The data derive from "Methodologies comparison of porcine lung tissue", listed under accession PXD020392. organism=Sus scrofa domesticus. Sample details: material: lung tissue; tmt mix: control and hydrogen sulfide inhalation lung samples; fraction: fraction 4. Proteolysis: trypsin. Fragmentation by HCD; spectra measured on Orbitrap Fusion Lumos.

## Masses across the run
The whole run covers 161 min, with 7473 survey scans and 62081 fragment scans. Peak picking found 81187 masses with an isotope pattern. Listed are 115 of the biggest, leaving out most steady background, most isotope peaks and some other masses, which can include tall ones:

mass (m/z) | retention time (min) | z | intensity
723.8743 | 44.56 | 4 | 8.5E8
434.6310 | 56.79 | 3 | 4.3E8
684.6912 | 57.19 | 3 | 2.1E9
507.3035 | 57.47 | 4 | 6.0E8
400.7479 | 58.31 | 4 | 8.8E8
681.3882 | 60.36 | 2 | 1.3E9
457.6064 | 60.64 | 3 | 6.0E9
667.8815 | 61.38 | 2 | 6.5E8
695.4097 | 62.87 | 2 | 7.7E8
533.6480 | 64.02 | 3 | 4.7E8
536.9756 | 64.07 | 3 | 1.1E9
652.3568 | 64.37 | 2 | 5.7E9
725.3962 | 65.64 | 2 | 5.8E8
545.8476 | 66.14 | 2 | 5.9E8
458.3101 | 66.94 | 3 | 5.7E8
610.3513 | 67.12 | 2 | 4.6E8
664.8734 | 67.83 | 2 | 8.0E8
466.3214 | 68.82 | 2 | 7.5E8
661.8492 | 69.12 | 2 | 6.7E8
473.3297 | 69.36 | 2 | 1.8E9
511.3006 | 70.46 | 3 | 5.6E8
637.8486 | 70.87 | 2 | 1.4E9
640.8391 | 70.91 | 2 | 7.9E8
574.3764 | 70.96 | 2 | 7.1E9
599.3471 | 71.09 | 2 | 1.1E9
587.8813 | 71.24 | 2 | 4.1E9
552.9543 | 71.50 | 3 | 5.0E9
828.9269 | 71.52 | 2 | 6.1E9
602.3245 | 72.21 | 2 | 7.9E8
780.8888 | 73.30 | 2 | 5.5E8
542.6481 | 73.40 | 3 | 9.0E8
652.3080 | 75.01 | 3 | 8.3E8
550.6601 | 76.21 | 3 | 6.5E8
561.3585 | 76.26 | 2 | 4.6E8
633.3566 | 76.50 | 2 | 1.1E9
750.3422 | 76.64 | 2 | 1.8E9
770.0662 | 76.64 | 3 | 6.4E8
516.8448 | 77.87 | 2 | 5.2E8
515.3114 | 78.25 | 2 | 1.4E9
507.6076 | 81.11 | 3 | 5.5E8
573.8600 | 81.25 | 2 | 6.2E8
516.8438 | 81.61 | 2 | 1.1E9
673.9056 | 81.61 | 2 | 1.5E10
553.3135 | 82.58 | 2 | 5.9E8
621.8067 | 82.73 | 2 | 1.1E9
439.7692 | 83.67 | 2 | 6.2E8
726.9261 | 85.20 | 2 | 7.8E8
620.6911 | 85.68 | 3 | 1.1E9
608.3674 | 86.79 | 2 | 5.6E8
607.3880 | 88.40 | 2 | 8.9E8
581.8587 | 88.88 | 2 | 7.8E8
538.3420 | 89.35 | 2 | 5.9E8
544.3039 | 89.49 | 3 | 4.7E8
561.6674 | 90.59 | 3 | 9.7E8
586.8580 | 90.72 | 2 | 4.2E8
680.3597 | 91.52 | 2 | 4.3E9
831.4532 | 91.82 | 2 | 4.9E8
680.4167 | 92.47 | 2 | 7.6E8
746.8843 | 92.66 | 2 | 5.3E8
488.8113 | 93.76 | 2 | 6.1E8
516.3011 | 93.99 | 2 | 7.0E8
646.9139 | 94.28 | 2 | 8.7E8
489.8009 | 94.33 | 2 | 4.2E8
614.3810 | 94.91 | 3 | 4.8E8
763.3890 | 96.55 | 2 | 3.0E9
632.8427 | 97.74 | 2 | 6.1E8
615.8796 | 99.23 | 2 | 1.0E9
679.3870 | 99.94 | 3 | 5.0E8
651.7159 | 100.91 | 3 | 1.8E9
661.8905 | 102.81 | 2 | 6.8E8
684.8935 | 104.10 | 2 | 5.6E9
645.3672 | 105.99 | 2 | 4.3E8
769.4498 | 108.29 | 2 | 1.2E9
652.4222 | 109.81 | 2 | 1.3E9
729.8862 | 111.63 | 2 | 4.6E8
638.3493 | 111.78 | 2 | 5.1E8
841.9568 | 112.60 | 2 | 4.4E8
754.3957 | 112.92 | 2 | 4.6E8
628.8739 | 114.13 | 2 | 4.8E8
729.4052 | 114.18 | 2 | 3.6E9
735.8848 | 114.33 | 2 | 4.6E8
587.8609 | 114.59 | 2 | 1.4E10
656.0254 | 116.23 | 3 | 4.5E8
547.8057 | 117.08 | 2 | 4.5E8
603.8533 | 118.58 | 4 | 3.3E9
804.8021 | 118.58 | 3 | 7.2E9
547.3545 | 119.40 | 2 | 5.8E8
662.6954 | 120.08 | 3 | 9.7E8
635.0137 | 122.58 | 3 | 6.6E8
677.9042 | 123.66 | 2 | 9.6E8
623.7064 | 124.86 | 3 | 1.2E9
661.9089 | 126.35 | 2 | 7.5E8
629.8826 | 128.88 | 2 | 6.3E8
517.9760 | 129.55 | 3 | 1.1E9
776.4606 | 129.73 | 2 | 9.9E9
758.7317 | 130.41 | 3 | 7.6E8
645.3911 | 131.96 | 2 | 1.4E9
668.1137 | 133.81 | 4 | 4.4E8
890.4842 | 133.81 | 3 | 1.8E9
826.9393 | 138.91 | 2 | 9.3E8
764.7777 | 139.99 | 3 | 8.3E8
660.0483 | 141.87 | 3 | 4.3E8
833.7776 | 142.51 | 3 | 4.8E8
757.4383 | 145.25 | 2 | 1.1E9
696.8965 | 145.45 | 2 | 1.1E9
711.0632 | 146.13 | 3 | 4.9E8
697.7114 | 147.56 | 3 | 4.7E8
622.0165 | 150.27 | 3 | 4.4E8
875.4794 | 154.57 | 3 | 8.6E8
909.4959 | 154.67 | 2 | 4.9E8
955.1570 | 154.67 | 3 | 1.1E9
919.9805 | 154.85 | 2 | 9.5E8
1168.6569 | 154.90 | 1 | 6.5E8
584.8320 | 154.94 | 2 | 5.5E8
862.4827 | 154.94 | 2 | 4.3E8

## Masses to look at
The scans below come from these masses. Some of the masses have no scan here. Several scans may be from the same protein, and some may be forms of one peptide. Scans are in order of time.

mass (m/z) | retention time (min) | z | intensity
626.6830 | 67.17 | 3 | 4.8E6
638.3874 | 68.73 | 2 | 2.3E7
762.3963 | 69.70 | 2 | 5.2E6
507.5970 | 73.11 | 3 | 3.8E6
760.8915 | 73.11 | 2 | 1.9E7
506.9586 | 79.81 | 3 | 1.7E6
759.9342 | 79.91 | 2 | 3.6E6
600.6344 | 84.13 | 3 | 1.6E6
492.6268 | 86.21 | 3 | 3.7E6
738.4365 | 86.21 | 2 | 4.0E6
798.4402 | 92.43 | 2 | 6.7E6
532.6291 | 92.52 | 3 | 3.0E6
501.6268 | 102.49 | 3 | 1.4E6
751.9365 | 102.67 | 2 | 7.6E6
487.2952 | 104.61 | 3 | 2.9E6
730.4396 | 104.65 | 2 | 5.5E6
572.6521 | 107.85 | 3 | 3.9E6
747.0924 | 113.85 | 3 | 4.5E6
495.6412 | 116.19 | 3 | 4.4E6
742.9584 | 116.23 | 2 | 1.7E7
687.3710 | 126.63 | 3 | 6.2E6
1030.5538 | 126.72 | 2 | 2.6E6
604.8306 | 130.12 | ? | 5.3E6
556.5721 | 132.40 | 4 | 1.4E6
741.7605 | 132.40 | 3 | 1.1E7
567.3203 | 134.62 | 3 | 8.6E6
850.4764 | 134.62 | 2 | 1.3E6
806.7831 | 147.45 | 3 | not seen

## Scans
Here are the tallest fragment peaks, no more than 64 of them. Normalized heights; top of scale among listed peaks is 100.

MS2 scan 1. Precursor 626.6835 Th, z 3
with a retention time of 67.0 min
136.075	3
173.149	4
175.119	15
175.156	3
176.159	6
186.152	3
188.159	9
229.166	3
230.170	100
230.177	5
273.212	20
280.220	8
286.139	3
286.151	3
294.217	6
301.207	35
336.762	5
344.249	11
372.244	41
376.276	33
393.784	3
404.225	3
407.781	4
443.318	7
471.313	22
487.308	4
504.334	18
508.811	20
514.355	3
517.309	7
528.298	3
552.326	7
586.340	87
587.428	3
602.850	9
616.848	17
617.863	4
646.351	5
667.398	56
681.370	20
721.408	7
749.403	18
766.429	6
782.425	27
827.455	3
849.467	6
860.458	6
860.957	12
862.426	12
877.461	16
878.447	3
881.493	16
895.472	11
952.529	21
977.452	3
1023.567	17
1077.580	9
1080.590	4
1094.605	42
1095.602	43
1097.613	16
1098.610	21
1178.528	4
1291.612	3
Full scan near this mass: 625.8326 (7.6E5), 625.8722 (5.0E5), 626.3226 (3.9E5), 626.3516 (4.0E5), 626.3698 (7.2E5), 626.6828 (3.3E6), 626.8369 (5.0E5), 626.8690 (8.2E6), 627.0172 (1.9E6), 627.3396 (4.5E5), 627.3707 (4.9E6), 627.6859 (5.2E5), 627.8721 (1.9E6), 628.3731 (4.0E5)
Fragment assignments:
175.119  y1
404.225  y3
517.309  y4
646.351  y5
862.426  y7
977.452  y8
1178.528  y10
1291.612  y11
587.428  b1
294.217  b1++
407.781  b3++
508.811  b5++
552.326  b6++
616.848  b7++
681.370  b8++
286.151  y2-NH3
230.170  cleaved tag
Proposed sequence: [+229.1629]-K[+229.1629]INSDSEELTQR, 90%
Apparently also in the isolation window: [+229.1629]-AAVDYQK[+229.1629] [z=2] - b2 372.244, y1 376.276, b3 471.313, y2 504.334, b4 586.340, y3 667.398, b5 749.403, y4 782.425, b6 877.461, y5 881.493, y6 952.529

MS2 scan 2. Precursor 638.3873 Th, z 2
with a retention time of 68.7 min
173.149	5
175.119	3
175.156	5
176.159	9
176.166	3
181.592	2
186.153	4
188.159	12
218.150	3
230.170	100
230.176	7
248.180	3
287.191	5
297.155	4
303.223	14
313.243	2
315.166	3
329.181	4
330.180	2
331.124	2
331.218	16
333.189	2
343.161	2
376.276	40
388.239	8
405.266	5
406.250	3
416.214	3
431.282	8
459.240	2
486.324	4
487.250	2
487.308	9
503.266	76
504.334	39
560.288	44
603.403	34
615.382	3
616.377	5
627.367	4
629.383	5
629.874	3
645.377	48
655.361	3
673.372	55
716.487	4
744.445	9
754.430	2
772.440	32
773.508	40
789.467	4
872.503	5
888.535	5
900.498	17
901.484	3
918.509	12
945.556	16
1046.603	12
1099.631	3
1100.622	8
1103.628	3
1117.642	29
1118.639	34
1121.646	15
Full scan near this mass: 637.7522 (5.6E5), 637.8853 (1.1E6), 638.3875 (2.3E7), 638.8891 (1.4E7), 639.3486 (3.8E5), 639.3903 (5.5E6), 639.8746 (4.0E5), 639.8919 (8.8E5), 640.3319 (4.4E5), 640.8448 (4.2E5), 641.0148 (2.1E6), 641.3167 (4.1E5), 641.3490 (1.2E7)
Fragment assignments:
376.276  y1
504.334  y2
603.403  y3
716.487  y4
773.508  y5
888.535  y6
945.556  y7
331.218  b1
388.239  b2
503.266  b3
560.288  b4
673.372  b5
772.440  b6
900.498  b7
486.324  y2-H2O
487.308  y2-NH3
655.361  b5-H2O
754.430  b6-H2O
303.223  a1
645.377  a5
744.445  a6
872.503  a7
629.383  precursor-H2O++
629.874  precursor-NH3++
343.161  internal GDGI
230.170  cleaved tag
Proposed sequence: [+229.1629]-TGDGIVQK[+229.1629], 99%

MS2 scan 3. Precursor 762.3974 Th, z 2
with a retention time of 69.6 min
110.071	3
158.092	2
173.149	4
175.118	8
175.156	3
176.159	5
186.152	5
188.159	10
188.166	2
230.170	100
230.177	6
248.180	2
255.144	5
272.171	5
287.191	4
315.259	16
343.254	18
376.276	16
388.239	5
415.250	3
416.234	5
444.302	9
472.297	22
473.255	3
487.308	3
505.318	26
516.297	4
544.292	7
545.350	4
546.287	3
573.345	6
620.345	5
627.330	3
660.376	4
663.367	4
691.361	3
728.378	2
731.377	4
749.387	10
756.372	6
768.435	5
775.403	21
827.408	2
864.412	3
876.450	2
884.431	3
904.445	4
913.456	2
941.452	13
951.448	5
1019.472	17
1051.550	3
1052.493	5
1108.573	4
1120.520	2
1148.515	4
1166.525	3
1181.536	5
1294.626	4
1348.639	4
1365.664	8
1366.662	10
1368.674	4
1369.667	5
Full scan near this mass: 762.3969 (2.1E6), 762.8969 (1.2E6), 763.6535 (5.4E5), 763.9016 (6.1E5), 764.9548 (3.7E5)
Fragment assignments:
376.276  y1
505.318  y2
620.345  y3
749.387  y4
864.412  y5
951.448  y6
1052.493  y7
1181.536  y8
343.254  b1
472.297  b2
573.345  b3
660.376  b4
775.403  b5
904.445  b6
1019.472  b7
1148.515  b8
487.308  y2-H2O
731.377  y4-H2O
315.259  a1
444.302  a2
545.350  a3
876.450  a6
1120.520  a8
230.170  cleaved tag
Proposed sequence: [+229.1629]-LETSDEDEK[+229.1629], 99%

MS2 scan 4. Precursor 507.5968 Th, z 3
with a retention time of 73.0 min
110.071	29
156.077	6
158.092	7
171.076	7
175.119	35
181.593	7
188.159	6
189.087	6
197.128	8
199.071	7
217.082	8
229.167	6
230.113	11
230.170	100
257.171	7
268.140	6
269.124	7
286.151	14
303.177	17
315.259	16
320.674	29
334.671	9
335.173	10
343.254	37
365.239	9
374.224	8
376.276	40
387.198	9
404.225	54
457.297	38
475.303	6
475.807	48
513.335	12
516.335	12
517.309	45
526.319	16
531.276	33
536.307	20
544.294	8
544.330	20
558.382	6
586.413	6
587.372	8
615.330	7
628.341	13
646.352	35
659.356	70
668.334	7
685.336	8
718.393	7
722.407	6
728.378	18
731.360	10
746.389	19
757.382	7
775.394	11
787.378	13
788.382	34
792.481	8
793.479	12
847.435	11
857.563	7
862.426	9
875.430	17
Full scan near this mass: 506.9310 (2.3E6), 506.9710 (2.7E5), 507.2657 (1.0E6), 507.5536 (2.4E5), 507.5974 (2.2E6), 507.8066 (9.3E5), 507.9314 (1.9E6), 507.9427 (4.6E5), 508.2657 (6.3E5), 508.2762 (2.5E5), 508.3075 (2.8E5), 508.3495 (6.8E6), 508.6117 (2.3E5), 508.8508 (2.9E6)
Relative to scan 1, this peptide measures about 357.26 Da lighter. Recurring here: scan 1's y1, y3, y4, y5 and y7.
Fragment assignments:
175.119  y1
303.177  y2
404.225  y3
517.309  y4
646.352  y5
775.394  y6
862.426  y7
343.254  b1
457.297  b2
544.330  b3
659.356  b4
746.389  b5
875.430  b6
158.092  y1-NH3
286.151  y2-NH3
387.198  y3-NH3
628.341  y5-H2O
757.382  y6-H2O
526.319  b3-H2O
728.378  b5-H2O
315.259  a1
516.335  a3
718.393  a5
847.435  a6
189.087  internal SE-CO
199.071  internal SE-H2O
217.082  internal SE
230.113  internal TQ
230.170  cleaved tag
Proposed sequence: [+229.1629]-INSDSEELTQR, 99%

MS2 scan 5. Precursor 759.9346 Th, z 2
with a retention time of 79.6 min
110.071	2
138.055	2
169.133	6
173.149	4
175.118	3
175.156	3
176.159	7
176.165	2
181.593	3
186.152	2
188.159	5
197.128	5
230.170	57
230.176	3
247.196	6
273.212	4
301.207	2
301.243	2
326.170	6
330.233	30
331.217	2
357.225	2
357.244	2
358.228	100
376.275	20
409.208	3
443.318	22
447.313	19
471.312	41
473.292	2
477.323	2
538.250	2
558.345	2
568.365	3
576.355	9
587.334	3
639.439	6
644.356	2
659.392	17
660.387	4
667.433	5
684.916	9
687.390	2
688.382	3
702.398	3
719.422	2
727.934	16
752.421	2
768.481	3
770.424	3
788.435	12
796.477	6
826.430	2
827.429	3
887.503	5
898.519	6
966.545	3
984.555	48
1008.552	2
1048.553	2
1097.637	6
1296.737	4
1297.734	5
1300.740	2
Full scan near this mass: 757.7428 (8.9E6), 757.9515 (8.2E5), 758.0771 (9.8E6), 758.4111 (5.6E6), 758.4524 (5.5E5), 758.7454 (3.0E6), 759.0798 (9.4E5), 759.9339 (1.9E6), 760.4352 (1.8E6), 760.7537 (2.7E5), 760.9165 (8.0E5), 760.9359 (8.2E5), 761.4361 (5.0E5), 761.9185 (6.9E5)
Fragment assignments:
376.275  y1
447.313  y2
576.355  y3
1048.553  y7
358.228  b1
471.312  b2
568.365  b3
667.433  b4
796.477  b5
558.345  y3-H2O
659.392  y4-CH4SO
788.435  y5-CH4SO
887.503  y6-CH4SO
984.555  y7-CH4SO
1097.637  y8-CH4SO
1008.552  b7-CH4SO
330.233  a1
443.318  a2
639.439  a4
768.481  a5
727.934  precursor-CH4SO++
169.133  internal PV-CO
197.128  internal PV
326.170  internal PVE
230.170  cleaved tag
Proposed sequence: [+229.1629]-QIPVEM[+15.9949]EAK[+229.1629], 99%

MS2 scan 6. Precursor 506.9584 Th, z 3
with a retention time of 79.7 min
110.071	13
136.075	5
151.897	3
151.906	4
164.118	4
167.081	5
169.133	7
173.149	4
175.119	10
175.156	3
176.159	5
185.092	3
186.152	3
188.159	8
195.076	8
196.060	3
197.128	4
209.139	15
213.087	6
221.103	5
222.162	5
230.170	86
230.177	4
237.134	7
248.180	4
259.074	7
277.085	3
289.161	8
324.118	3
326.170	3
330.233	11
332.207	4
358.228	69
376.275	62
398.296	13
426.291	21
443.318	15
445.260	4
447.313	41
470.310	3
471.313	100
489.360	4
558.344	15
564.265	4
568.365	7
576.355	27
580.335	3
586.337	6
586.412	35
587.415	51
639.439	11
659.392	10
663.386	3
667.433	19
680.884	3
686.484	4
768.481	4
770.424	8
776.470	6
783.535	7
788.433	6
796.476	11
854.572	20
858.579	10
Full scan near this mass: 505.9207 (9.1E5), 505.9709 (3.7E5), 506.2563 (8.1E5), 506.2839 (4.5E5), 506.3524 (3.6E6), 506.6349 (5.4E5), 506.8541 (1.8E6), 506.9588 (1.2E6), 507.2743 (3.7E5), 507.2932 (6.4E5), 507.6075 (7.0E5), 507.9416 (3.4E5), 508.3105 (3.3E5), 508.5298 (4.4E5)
Same neutral mass as scan 5, in a different charge state and at about the same time. The peaks in common include scan 5's b1, b2, b3, b4, b5, y1, y2 and y3.
Fragment assignments:
376.275  y1
447.313  y2
576.355  y3
358.228  b1
471.313  b2
568.365  b3
667.433  b4
796.476  b5
558.344  y3-H2O
659.392  y4-CH4SO
788.433  y5-CH4SO
330.233  a1
443.318  a2
639.439  a4
768.481  a5
169.133  internal PV-CO
197.128  internal PV
259.074  internal EM[+15.9949]-H2O
277.085  internal EM[+15.9949]
326.170  internal PVE
230.170  cleaved tag
Proposed sequence: [+229.1629]-QIPVEM[+15.9949]EAK[+229.1629], 99%

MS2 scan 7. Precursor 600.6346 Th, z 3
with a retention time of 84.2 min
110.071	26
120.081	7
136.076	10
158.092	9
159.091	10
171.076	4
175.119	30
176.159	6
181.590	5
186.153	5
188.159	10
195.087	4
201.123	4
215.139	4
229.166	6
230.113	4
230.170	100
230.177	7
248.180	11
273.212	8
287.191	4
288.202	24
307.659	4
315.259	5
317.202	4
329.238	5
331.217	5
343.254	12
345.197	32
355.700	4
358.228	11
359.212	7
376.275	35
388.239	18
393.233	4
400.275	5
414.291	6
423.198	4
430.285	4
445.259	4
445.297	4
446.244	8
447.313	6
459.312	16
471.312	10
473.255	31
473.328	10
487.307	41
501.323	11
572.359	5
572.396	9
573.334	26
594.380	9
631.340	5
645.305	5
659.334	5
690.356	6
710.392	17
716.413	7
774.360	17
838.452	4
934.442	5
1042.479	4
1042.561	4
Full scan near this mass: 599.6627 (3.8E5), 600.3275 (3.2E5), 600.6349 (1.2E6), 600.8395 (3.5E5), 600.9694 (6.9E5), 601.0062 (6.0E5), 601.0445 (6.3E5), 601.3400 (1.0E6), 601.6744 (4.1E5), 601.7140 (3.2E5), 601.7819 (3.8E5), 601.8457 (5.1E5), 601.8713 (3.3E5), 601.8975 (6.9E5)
Fragment assignments:
175.119  y1
288.202  y2
573.334  y5
710.392  y6
355.700  y6++
838.452  y7
345.197  b1
473.255  b2
659.334  b3
774.360  b4
158.092  y1-NH3
317.202  a1
445.259  a2
631.340  a3
423.198  internal HGVE
110.071  imm H
159.091  imm W
230.170  cleaved tag
Proposed sequence: [+229.1629]-N[+0.9840]QWDSTQHGVELR, 99%

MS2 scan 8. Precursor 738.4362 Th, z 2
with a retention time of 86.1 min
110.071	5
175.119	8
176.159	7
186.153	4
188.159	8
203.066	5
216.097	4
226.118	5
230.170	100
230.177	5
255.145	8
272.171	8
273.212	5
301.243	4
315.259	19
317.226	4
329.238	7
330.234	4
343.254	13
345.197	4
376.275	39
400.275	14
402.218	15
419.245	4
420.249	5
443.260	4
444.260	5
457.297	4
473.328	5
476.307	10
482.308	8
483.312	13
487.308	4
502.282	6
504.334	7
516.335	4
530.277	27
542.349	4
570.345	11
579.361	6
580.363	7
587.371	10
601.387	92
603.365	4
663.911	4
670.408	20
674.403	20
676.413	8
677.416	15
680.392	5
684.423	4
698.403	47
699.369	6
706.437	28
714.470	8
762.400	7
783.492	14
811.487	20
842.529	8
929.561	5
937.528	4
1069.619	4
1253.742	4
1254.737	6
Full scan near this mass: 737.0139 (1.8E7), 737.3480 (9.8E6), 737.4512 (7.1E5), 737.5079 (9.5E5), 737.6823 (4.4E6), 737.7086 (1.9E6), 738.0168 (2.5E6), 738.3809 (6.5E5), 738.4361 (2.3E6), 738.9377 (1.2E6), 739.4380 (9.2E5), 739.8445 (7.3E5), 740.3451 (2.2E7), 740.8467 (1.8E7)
Fragment assignments:
376.275  y1
504.334  y2
601.387  y3
714.470  y4
842.529  y5
929.561  y6
343.254  b1
400.275  b2
762.400  b5
487.308  y2-NH3
1069.619  y8-CH4SO
483.312  b3-CH4SO
570.345  b4-CH4SO
698.403  b5-CH4SO
811.487  b6-CH4SO
315.259  a1
706.437  precursor-CH4SO++
230.170  cleaved tag
Proposed sequence: [+229.1629]-LGM[+15.9949]SQIPQK[+229.1629], 99%

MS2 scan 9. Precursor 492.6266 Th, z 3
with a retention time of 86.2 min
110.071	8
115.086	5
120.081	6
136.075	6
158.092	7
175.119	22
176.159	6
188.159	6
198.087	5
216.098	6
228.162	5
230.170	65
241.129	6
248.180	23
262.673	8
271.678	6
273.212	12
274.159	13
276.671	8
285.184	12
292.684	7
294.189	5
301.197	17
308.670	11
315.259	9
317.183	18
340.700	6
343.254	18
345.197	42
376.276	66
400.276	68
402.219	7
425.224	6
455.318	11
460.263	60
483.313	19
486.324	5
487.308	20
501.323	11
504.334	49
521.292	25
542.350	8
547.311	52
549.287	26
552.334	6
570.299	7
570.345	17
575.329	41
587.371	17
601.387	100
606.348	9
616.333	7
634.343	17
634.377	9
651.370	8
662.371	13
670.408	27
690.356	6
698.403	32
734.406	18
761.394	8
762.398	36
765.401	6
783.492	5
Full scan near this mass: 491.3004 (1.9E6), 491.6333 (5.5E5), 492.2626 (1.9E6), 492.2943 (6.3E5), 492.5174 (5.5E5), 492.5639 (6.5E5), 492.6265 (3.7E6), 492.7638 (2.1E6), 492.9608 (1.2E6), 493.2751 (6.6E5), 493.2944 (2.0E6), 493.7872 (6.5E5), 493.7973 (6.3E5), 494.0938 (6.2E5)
Same neutral mass as scan 8, at another charge and at about the same time. The peaks in common include that scan's b1, b2, b5, y1, y2 and y3.
Fragment assignments:
376.276  y1
504.334  y2
601.387  y3
301.197  y3++
343.254  b1
400.276  b2
547.311  b3
634.343  b4
762.398  b5
486.324  y2-H2O
487.308  y2-NH3
292.684  y3-NH3++
483.313  b3-CH4SO
570.345  b4-CH4SO
616.333  b4-H2O
698.403  b5-CH4SO
315.259  a1
606.348  a4
734.406  a5
230.170  cleaved tag
Proposed sequence: [+229.1629]-LGM[+15.9949]SQIPQK[+229.1629], 99%

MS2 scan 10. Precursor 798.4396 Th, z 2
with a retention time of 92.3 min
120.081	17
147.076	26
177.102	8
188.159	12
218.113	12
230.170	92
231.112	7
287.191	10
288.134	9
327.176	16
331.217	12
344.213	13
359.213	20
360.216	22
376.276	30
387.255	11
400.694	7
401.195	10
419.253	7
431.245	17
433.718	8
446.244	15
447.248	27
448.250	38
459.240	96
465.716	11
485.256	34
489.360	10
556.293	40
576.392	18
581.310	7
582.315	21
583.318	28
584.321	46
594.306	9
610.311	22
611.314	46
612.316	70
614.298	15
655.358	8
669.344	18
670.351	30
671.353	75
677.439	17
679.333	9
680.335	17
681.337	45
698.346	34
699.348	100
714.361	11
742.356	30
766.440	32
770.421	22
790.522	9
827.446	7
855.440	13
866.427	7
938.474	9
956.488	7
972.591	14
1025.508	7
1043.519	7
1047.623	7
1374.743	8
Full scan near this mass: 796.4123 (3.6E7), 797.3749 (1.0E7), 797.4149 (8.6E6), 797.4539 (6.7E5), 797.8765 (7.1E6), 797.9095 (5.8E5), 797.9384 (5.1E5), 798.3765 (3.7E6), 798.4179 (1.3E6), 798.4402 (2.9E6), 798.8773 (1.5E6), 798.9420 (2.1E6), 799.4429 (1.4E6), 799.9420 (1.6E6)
Fragment assignments:
376.276  y1
489.360  y2
576.392  y3
677.439  y4
790.522  y5
1047.623  y7
287.191  b1
387.255  y5-NH3++
485.256  b3-CH4SO
614.298  b4-CH4SO
742.356  b5-CH4SO
855.440  b6-CH4SO
956.488  b7-CH4SO
1043.519  b8-CH4SO
766.440  precursor-CH4SO++
230.170  cleaved tag
Proposed sequence: [+229.1629]-GM[+15.9949]DEQLTSLK[+229.1629], 90%

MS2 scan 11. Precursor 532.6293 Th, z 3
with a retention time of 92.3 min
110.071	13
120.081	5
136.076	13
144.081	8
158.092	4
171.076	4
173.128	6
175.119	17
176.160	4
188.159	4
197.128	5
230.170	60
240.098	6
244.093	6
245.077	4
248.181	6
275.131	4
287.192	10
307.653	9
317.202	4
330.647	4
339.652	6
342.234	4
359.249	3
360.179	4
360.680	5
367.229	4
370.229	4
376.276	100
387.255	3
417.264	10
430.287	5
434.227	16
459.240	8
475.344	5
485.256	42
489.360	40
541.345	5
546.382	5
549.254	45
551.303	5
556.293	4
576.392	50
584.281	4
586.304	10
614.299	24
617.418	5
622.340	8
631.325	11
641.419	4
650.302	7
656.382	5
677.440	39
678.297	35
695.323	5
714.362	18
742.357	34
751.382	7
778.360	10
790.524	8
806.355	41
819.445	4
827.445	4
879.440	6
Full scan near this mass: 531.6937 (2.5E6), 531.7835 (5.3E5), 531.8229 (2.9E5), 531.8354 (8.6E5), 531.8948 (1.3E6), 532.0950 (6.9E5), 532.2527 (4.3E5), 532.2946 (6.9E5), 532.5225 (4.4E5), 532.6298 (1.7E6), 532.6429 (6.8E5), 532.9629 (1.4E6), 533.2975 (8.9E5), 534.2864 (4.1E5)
Same neutral mass as scan 10, in a different charge state and at about the same time. Recurring here: scan 10's b1, y1, y2, y3, y4 and y5.
Fragment assignments:
376.276  y1
489.360  y2
576.392  y3
677.440  y4
790.524  y5
287.192  b1
434.227  b2
549.254  b3
678.297  b4
806.355  b5
359.249  y1-NH3
387.255  y5-NH3++
370.229  b2-CH4SO
485.256  b3-CH4SO
614.299  b4-CH4SO
742.357  b5-CH4SO
650.302  a4
778.360  a5
245.077  internal DE
230.170  cleaved tag
Proposed sequence: [+229.1629]-GM[+15.9949]DEQLTSLK[+229.1629], 99%

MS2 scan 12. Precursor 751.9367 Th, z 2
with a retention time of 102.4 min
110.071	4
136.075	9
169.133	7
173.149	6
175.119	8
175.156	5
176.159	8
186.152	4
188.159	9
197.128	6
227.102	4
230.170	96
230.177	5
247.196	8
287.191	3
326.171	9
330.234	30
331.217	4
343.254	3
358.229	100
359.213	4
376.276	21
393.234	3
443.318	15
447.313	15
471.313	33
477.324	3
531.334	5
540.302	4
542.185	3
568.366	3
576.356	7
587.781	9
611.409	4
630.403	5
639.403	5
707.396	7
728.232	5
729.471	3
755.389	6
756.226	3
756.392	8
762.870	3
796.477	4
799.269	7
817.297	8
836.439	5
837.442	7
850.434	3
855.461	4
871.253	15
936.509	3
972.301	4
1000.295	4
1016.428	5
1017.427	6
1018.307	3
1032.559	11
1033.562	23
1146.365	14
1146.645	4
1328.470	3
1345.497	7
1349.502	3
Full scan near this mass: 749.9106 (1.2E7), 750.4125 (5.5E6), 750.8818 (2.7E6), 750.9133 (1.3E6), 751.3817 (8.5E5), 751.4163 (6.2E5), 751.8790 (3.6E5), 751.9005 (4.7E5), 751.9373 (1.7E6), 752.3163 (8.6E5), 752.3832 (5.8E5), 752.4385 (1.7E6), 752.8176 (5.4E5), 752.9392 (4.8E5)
Against scan 6, the neutral mass is about 15.99 Da lighter. Recurring here: scan 6's b1, b2, b3, b5, y1, y2 and y3.
Fragment assignments:
376.276  y1
447.313  y2
576.356  y3
707.396  y4
836.439  y5
1032.559  y7
358.229  b1
471.313  b2
568.366  b3
796.477  b5
330.234  a1
443.318  a2
326.171  internal PVE
230.170  cleaved tag
Proposed sequence: [+229.1629]-QIPVEMEAK[+229.1629], 99%

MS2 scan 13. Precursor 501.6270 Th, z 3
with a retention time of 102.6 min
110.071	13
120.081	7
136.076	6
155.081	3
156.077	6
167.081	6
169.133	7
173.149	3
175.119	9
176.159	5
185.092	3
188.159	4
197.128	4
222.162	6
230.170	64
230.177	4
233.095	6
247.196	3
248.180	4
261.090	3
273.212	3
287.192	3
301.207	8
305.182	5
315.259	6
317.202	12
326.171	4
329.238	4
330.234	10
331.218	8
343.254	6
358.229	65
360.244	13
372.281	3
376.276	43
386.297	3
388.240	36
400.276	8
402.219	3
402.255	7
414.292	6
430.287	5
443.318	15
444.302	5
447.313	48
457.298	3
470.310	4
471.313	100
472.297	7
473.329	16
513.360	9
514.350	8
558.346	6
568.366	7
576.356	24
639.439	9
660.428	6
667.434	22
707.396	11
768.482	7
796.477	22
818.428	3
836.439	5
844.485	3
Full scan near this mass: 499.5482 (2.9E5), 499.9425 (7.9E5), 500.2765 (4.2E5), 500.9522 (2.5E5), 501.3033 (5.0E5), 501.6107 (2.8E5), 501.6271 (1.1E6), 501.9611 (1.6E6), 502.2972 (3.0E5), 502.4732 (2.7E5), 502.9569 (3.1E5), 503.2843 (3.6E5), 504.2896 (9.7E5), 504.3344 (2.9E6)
Same neutral mass as scan 12, in a different charge state and at about the same time. The peaks in common include that scan's b2, b3, b5, y1, y2, y3, y4 and y5.
Fragment assignments:
376.276  y1
447.313  y2
576.356  y3
707.396  y4
836.439  y5
358.229  b1
471.313  b2
568.366  b3
667.434  b4
796.477  b5
430.287  y2-NH3
558.346  y3-H2O
818.428  y5-H2O
330.234  a1
443.318  a2
639.439  a4
768.482  a5
169.133  internal PV-CO
197.128  internal PV
233.095  internal EM-CO
261.090  internal EM
326.171  internal PVE
230.170  cleaved tag
Proposed sequence: [+229.1629]-QIPVEMEAK[+229.1629], 99%

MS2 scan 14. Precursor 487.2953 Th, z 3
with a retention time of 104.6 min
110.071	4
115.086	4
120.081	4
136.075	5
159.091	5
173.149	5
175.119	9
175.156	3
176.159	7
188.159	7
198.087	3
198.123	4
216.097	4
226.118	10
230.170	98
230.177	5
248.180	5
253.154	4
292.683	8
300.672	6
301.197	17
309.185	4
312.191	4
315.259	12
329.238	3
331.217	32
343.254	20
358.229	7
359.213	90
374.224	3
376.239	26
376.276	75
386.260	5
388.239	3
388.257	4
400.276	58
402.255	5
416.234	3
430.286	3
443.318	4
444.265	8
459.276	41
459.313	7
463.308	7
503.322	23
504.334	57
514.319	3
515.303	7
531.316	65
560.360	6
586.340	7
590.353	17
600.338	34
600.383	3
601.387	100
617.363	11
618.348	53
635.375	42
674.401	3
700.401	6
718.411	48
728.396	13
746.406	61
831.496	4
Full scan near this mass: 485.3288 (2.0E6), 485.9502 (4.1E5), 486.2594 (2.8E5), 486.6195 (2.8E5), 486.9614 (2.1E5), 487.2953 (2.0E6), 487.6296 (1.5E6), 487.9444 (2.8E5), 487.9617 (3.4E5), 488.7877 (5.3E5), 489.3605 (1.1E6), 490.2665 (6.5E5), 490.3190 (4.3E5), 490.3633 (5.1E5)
Relative to scan 8, this peptide measures about 15.99 Da lighter. Shared peaks include that scan's b1, b2, y1, y2 and y3. Shifted by that mass: scan 8's b5 to 746.406.
Fragment assignments:
376.276  y1
504.334  y2
601.387  y3
301.197  y3++
343.254  b1
400.276  b2
531.316  b3
618.348  b4
746.406  b5
292.683  y3-NH3++
600.338  b4-H2O
728.396  b5-H2O
315.259  a1
503.322  a3
590.353  a4
718.411  a5
198.087  internal SQ-H2O
198.123  internal PQ-CO
216.097  internal SQ
226.118  internal PQ
230.170  cleaved tag
Proposed sequence: [+229.1629]-LGMSQIPQK[+229.1629], 99%

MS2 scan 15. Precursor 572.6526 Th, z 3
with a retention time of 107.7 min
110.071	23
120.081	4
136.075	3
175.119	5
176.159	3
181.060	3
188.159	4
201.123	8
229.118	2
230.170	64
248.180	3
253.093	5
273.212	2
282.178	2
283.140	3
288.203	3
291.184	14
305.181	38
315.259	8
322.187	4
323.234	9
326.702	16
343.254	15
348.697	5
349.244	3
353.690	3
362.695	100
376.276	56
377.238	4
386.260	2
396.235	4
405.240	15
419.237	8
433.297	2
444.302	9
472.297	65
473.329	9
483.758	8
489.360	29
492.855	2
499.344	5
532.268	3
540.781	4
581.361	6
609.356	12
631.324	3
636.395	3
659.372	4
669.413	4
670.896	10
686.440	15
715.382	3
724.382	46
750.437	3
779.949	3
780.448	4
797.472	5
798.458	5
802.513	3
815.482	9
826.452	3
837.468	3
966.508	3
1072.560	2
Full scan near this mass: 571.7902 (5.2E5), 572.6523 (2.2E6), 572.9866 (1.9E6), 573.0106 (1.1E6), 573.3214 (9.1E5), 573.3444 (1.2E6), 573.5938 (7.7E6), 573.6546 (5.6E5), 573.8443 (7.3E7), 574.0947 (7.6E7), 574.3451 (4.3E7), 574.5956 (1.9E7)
Fragment assignments:
376.276  y1
489.360  y2
636.395  y3
750.437  y4
343.254  b1
472.297  b2
609.356  b3
305.181  b3++
724.382  b4
362.695  b4++
837.468  b5
419.237  b5++
966.508  b6
483.758  b6++
540.781  b7++
686.440  y4-CH4SO
815.482  y5-CH4SO
353.690  b4-H2O++
532.268  b7-NH3++
315.259  a1
444.302  a2
581.361  a3
201.123  internal DI-CO
229.118  internal DI
253.093  internal HD
110.071  imm H
230.170  cleaved tag
Proposed sequence: [+229.1629]-LEHDIENM[+15.9949]LK[+229.1629], 99%

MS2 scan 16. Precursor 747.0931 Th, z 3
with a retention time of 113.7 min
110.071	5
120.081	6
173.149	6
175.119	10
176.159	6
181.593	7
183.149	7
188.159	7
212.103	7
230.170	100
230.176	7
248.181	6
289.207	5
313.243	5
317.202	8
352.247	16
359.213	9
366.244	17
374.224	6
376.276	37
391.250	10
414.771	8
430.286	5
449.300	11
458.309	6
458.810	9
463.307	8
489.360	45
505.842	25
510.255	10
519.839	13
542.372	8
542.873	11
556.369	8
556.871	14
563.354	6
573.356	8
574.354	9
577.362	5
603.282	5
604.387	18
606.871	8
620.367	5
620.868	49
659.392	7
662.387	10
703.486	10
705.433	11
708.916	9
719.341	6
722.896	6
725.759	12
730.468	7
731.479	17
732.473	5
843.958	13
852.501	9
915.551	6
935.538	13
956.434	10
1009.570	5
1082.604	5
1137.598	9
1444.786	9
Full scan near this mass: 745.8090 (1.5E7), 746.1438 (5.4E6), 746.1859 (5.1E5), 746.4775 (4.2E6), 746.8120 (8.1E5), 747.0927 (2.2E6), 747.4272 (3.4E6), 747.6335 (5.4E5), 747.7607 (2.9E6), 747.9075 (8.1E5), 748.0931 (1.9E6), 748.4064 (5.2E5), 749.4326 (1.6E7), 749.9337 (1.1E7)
Fragment assignments:
376.276  y1
489.360  y2
604.387  y3
705.433  y4
852.501  y5
317.202  b1
374.224  b2
731.479  b3
366.244  b3++
414.771  b4++
519.839  b6++
563.354  b7++
620.868  b8++
935.538  y6-CH4SO
1137.598  y8-CH4SO
1444.786  y11-CH4SO
289.207  a1
703.486  a3
725.759  precursor-CH4SO+++
510.255  internal PPISD
120.081  imm F
230.170  cleaved tag
Proposed sequence: [+229.1629]-SGK[+229.1629]PPISDM[+15.9949]FTDLK[+229.1629], 99%

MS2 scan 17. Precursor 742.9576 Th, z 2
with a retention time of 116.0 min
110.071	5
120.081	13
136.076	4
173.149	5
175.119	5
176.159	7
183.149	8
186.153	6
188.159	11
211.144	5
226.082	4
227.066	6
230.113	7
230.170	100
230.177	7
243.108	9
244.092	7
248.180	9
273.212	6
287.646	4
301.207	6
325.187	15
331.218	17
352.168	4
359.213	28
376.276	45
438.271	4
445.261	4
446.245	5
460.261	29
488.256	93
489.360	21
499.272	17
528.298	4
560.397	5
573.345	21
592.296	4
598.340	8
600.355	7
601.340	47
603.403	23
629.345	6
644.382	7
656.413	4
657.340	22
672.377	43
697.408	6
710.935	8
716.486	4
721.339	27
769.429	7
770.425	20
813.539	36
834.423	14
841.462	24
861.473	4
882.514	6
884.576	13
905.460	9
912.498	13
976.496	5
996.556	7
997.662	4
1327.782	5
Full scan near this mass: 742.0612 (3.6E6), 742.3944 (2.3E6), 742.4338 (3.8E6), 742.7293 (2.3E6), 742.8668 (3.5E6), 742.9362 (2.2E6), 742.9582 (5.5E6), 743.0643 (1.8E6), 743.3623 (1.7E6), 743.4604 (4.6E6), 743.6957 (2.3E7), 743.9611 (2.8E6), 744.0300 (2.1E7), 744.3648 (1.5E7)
Fragment assignments:
376.276  y1
489.360  y2
603.403  y3
716.486  y4
813.539  y5
884.576  y6
997.662  y7
359.213  b1
488.256  b2
601.340  b3
672.377  b4
769.429  b5
882.514  b6
996.556  b7
331.218  a1
460.261  a2
573.345  a3
644.382  a4
183.149  internal PI-CO
211.144  internal PI
325.187  internal PIN
438.271  internal PINL
230.170  cleaved tag
Proposed sequence: [+229.1629]-EEIAPINLK[+229.1629], 99%

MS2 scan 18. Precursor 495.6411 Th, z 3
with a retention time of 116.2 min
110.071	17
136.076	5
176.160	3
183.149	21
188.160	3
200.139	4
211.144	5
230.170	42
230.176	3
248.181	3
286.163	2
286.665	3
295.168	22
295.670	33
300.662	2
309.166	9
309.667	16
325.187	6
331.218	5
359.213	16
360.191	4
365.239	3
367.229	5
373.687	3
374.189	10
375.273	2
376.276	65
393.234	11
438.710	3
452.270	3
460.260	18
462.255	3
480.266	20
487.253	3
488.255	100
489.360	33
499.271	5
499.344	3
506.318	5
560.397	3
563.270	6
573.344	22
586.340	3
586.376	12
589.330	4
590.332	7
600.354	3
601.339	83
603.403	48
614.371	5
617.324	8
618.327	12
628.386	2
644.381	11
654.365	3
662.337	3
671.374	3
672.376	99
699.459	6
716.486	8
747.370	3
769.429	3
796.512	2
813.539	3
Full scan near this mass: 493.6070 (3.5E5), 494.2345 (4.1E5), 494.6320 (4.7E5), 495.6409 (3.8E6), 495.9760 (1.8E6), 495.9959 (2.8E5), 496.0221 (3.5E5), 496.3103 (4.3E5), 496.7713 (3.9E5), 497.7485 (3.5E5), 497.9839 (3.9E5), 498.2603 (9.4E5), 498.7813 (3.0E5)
The same neutral mass as scan 17, at another charge and at about the same time. Shared peaks include scan 17's b3, b4, b5, y1, y2, y3, y4 and y5.
Fragment assignments:
376.276  y1
489.360  y2
603.403  y3
716.486  y4
813.539  y5
359.213  b1
488.255  b2
601.339  b3
672.376  b4
769.429  b5
586.376  y3-NH3
699.459  y4-NH3
796.512  y5-NH3
654.365  b4-H2O
331.218  a1
460.260  a2
573.344  a3
644.381  a4
183.149  internal PI-CO
211.144  internal PI
325.187  internal PIN
230.170  cleaved tag
Proposed sequence: [+229.1629]-EEIAPINLK[+229.1629], 99%

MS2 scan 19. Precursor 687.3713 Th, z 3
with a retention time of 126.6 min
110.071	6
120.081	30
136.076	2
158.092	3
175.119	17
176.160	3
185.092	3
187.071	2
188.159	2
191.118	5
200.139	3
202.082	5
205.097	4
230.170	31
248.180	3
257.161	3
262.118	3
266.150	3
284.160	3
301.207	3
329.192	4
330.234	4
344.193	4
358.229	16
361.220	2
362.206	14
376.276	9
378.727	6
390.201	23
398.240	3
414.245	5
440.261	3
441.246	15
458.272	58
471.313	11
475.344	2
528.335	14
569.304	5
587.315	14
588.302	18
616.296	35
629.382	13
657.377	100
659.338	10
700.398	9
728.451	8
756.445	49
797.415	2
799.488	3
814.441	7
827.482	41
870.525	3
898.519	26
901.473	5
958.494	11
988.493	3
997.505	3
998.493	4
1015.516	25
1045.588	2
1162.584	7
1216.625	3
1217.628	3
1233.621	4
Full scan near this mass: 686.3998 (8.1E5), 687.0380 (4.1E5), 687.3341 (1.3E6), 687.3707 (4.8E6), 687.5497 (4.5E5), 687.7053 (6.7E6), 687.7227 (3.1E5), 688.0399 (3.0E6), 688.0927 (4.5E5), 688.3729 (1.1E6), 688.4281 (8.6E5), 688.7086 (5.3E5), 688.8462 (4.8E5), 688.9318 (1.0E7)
Fragment assignments:
175.119  y1
361.220  y3
458.272  y4
587.315  y5
700.398  y6
814.441  y7
901.473  y8
958.494  y9
1015.516  y10
1162.584  y11
1233.621  y12
358.229  b1
471.313  b2
528.335  b3
657.377  b4
756.445  b5
827.482  b6
898.519  b7
1045.588  b8
158.092  y1-NH3
257.161  y2-NH3
344.193  y3-NH3
440.261  y4-H2O
441.246  y4-NH3
569.304  y5-H2O
797.415  y7-NH3
997.505  y10-H2O
998.493  y10-NH3
330.234  a1
629.382  a4
728.451  a5
799.488  a6
870.525  a7
185.092  internal PS
187.071  internal GE
202.082  internal SN
205.097  internal FG
262.118  internal FGG
266.150  internal PSV-H2O
284.160  internal PSV
120.081  imm F
230.170  cleaved tag
Proposed sequence: [+229.1629]-QLGEVAAFGGSNIEPSVR, 99%

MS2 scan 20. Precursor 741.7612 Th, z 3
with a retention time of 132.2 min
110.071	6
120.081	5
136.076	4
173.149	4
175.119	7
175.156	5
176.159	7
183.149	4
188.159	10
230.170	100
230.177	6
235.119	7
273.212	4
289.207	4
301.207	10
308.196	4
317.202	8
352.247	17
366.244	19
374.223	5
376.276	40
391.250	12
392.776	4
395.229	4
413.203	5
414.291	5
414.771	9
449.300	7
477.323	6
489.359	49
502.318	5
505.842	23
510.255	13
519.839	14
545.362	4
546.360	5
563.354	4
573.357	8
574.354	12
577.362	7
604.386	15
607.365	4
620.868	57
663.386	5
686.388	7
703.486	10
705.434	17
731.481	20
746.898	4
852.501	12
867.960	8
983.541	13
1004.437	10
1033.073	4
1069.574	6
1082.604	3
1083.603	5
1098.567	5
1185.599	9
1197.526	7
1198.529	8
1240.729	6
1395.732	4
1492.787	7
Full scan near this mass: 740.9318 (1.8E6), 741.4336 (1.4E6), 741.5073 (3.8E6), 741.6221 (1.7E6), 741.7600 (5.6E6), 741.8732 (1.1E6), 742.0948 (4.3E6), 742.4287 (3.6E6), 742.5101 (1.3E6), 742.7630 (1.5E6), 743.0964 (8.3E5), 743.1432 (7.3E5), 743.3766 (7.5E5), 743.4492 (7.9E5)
Against scan 16, the neutral mass is about 16.00 Da lighter. The peaks in common include that scan's b6++, b7++, b8++, y1, y2, y3, y4 and y5.
Fragment assignments:
376.276  y1
489.359  y2
604.386  y3
705.434  y4
852.501  y5
983.541  y6
1098.567  y7
1185.599  y8
1395.732  y10
1492.787  y11
746.898  y11++
317.202  b1
374.223  b2
731.481  b3
366.244  b3++
414.771  b4++
519.839  b6++
563.354  b7++
1240.729  b8
620.868  b8++
686.388  b9++
867.960  b12++
289.207  a1
703.486  a3
308.196  internal PPI
395.229  internal PPIS
413.203  internal PISD
510.255  internal PPISD
120.081  imm F
230.170  cleaved tag
Proposed sequence: [+229.1629]-SGK[+229.1629]PPISDMFTDLK[+229.1629], 99%

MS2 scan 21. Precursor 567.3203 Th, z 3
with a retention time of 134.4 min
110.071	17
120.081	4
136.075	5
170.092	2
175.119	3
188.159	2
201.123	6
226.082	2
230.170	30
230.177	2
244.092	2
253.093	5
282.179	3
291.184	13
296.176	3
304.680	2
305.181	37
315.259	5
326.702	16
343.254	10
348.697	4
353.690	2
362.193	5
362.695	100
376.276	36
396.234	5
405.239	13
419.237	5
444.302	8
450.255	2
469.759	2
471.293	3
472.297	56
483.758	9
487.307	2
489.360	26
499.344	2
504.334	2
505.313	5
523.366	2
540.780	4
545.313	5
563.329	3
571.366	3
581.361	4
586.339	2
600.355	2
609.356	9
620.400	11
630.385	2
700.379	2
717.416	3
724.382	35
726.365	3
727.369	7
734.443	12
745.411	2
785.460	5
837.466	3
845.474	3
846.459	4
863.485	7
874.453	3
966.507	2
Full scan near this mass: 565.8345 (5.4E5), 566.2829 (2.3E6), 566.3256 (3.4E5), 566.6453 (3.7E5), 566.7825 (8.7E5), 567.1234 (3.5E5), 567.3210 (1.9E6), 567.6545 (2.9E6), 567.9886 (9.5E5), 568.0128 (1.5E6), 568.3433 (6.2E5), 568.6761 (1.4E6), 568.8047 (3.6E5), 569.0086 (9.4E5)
Against scan 15, the neutral mass is about 16.00 Da lighter. The peaks in common include that scan's b4++, b5, b5++, b6, b6++, b7++, y1 and y2. Shifted by that mass: that scan's y3 to 620.400, y4 to 734.443.
Fragment assignments:
376.276  y1
489.360  y2
620.400  y3
734.443  y4
863.485  y5
343.254  b1
472.297  b2
609.356  b3
305.181  b3++
724.382  b4
362.695  b4++
837.466  b5
419.237  b5++
966.507  b6
483.758  b6++
540.780  b7++
717.416  y4-NH3
845.474  y5-H2O
846.459  y5-NH3
296.176  b3-H2O++
353.690  b4-H2O++
315.259  a1
444.302  a2
581.361  a3
226.082  internal EN-H2O
244.092  internal EN
253.093  internal HD
110.071  imm H
230.170  cleaved tag
Proposed sequence: [+229.1629]-LEHDIENMLK[+229.1629], 99%

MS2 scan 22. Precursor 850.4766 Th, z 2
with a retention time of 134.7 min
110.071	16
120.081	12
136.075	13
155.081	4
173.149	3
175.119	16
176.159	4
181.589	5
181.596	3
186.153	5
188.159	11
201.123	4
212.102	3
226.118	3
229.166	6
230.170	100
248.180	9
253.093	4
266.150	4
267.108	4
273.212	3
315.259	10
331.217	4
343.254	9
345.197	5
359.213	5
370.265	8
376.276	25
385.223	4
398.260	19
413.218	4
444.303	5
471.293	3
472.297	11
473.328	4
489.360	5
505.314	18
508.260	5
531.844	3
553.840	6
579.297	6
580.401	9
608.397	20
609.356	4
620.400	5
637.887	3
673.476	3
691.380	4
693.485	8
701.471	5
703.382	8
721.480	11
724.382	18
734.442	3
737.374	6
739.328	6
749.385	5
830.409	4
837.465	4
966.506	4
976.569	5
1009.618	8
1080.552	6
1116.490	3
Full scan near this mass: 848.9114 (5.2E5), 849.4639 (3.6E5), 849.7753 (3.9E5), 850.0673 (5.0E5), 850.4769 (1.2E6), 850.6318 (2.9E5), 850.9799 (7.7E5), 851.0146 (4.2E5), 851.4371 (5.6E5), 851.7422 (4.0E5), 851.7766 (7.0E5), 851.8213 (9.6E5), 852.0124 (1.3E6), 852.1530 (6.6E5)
Same neutral mass as scan 21, in a different charge state and at about the same time. The peaks in common include that scan's b3, b4, b5, b6, y1, y2, y3 and y4.
Fragment assignments:
376.276  y1
489.360  y2
620.400  y3
734.442  y4
976.569  y6
343.254  b1
472.297  b2
609.356  b3
724.382  b4
837.465  b5
966.506  b6
1080.552  b7
315.259  a1
444.303  a2
110.071  imm H
230.170  cleaved tag
Proposed sequence: [+229.1629]-LEHDIENMLK[+229.1629], 99%

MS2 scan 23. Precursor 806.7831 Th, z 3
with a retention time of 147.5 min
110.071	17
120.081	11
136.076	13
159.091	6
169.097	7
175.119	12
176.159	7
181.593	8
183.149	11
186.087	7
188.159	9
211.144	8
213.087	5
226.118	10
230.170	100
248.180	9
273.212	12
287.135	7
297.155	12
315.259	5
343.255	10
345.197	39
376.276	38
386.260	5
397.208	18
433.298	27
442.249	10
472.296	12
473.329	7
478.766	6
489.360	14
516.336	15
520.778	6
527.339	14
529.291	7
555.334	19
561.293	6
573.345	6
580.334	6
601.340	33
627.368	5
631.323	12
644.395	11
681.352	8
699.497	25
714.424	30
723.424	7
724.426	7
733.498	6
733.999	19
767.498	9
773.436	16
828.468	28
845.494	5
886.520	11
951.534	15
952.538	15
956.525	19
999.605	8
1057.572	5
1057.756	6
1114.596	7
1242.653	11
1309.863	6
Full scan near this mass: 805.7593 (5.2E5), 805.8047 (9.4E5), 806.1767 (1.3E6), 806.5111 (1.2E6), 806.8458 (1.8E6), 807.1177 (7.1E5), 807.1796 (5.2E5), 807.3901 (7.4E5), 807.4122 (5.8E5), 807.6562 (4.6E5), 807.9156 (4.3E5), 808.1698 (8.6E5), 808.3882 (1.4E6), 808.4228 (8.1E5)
Fragment assignments:
376.276  y1
433.298  y2
580.334  y3
343.255  b1
472.296  b2
601.340  b3
714.424  b4
828.468  b5
956.525  b6
1057.572  b7
1114.596  b8
1242.653  b9
516.336  y3-CH4SO
644.395  y4-CH4SO
773.436  y5-CH4SO
886.520  y6-CH4SO
999.605  y7-CH4SO
315.259  a1
573.345  a3
287.135  internal QTG
230.170  cleaved tag
Proposed sequence: [+229.1629]-LEELNQTGQILLEQM[+15.9949]GK[+229.1629], 99%
Apparently also in the isolation window: [+229.1629]-DPLPALDPQAIK[+229.1629]PILK[+229.1629] [z=3] - b2 442.249, y2 489.360, b3 555.334, y4 699.497, b5 723.424, b7 951.534

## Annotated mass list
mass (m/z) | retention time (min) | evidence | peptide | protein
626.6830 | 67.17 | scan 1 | [+229.1629]-K[+229.1629]INSDSEELTQR | Utrophin (A0A4X1VQ13)
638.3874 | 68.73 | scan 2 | [+229.1629]-TGDGIVQK[+229.1629] | Utrophin (A0A4X1VQ13)
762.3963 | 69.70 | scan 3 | [+229.1629]-LETSDEDEK[+229.1629] | Utrophin (A0A4X1VQ13)
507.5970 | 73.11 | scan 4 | [+229.1629]-INSDSEELTQR | Utrophin (A0A4X1VQ13)
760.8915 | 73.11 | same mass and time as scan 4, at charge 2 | [+229.1629]-INSDSEELTQR | Utrophin (A0A4X1VQ13)
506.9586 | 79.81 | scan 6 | [+229.1629]-QIPVEM[+15.9949]EAK[+229.1629] | Utrophin (A0A4X1VQ13)
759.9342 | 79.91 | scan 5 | [+229.1629]-QIPVEM[+15.9949]EAK[+229.1629] | Utrophin (A0A4X1VQ13)
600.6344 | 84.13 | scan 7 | [+229.1629]-N[+0.9840]QWDSTQHGVELR | Utrophin (A0A4X1VQ13)
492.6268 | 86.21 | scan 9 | [+229.1629]-LGM[+15.9949]SQIPQK[+229.1629] | Utrophin (A0A4X1VQ13)
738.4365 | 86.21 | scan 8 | [+229.1629]-LGM[+15.9949]SQIPQK[+229.1629] | Utrophin (A0A4X1VQ13)
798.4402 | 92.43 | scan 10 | [+229.1629]-GM[+15.9949]DEQLTSLK[+229.1629] | Utrophin (A0A4X1VQ13)
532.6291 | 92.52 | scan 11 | [+229.1629]-GM[+15.9949]DEQLTSLK[+229.1629] | Utrophin (A0A4X1VQ13)
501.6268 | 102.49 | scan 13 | [+229.1629]-QIPVEMEAK[+229.1629] | Utrophin (A0A4X1VQ13)
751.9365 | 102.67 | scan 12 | [+229.1629]-QIPVEMEAK[+229.1629] | Utrophin (A0A4X1VQ13)
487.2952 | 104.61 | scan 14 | [+229.1629]-LGMSQIPQK[+229.1629] | Utrophin (A0A4X1VQ13)
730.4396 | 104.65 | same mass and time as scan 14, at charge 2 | [+229.1629]-LGMSQIPQK[+229.1629] | Utrophin (A0A4X1VQ13)
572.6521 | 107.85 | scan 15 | [+229.1629]-LEHDIENM[+15.9949]LK[+229.1629] | Utrophin (A0A4X1VQ13)
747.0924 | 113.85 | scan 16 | [+229.1629]-SGK[+229.1629]PPISDM[+15.9949]FTDLK[+229.1629] | Utrophin (A0A4X1VQ13)
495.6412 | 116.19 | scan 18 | [+229.1629]-EEIAPINLK[+229.1629] | Utrophin (A0A4X1VQ13)
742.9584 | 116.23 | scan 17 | [+229.1629]-EEIAPINLK[+229.1629] | Utrophin (A0A4X1VQ13)
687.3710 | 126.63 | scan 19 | [+229.1629]-QLGEVAAFGGSNIEPSVR | Utrophin (A0A4X1VQ13)
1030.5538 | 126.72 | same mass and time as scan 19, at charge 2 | [+229.1629]-QLGEVAAFGGSNIEPSVR | Utrophin (A0A4X1VQ13)
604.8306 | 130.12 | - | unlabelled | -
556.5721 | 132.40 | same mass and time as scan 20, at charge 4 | [+229.1629]-SGK[+229.1629]PPISDMFTDLK[+229.1629] | Utrophin (A0A4X1VQ13)
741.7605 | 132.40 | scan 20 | [+229.1629]-SGK[+229.1629]PPISDMFTDLK[+229.1629] | Utrophin (A0A4X1VQ13)
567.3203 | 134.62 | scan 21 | [+229.1629]-LEHDIENMLK[+229.1629] | Utrophin (A0A4X1VQ13)
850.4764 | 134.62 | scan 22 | [+229.1629]-LEHDIENMLK[+229.1629] | Utrophin (A0A4X1VQ13)
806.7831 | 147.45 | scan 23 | [+229.1629]-LEELNQTGQILLEQM[+15.9949]GK[+229.1629] | Utrophin (A0A4X1VQ13)

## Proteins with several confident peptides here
- Scans 1, 2, 3, 4, 5, 6, 7, 8, 9, 10, 11, 12, 13, 14, 15, 16, 17, 18, 19, 20, 21, 22 and 23: 13 peptides of Utrophin (A0A4X1VQ13). These scans cover residues 48-61, 609-620, 642-650, 681-689, 745-761, 1513-1522, 1779-1788, 1794-1802, 2039-2046, 2316-2328, 2741-2749 and 3004-3021 of its 3451 residues.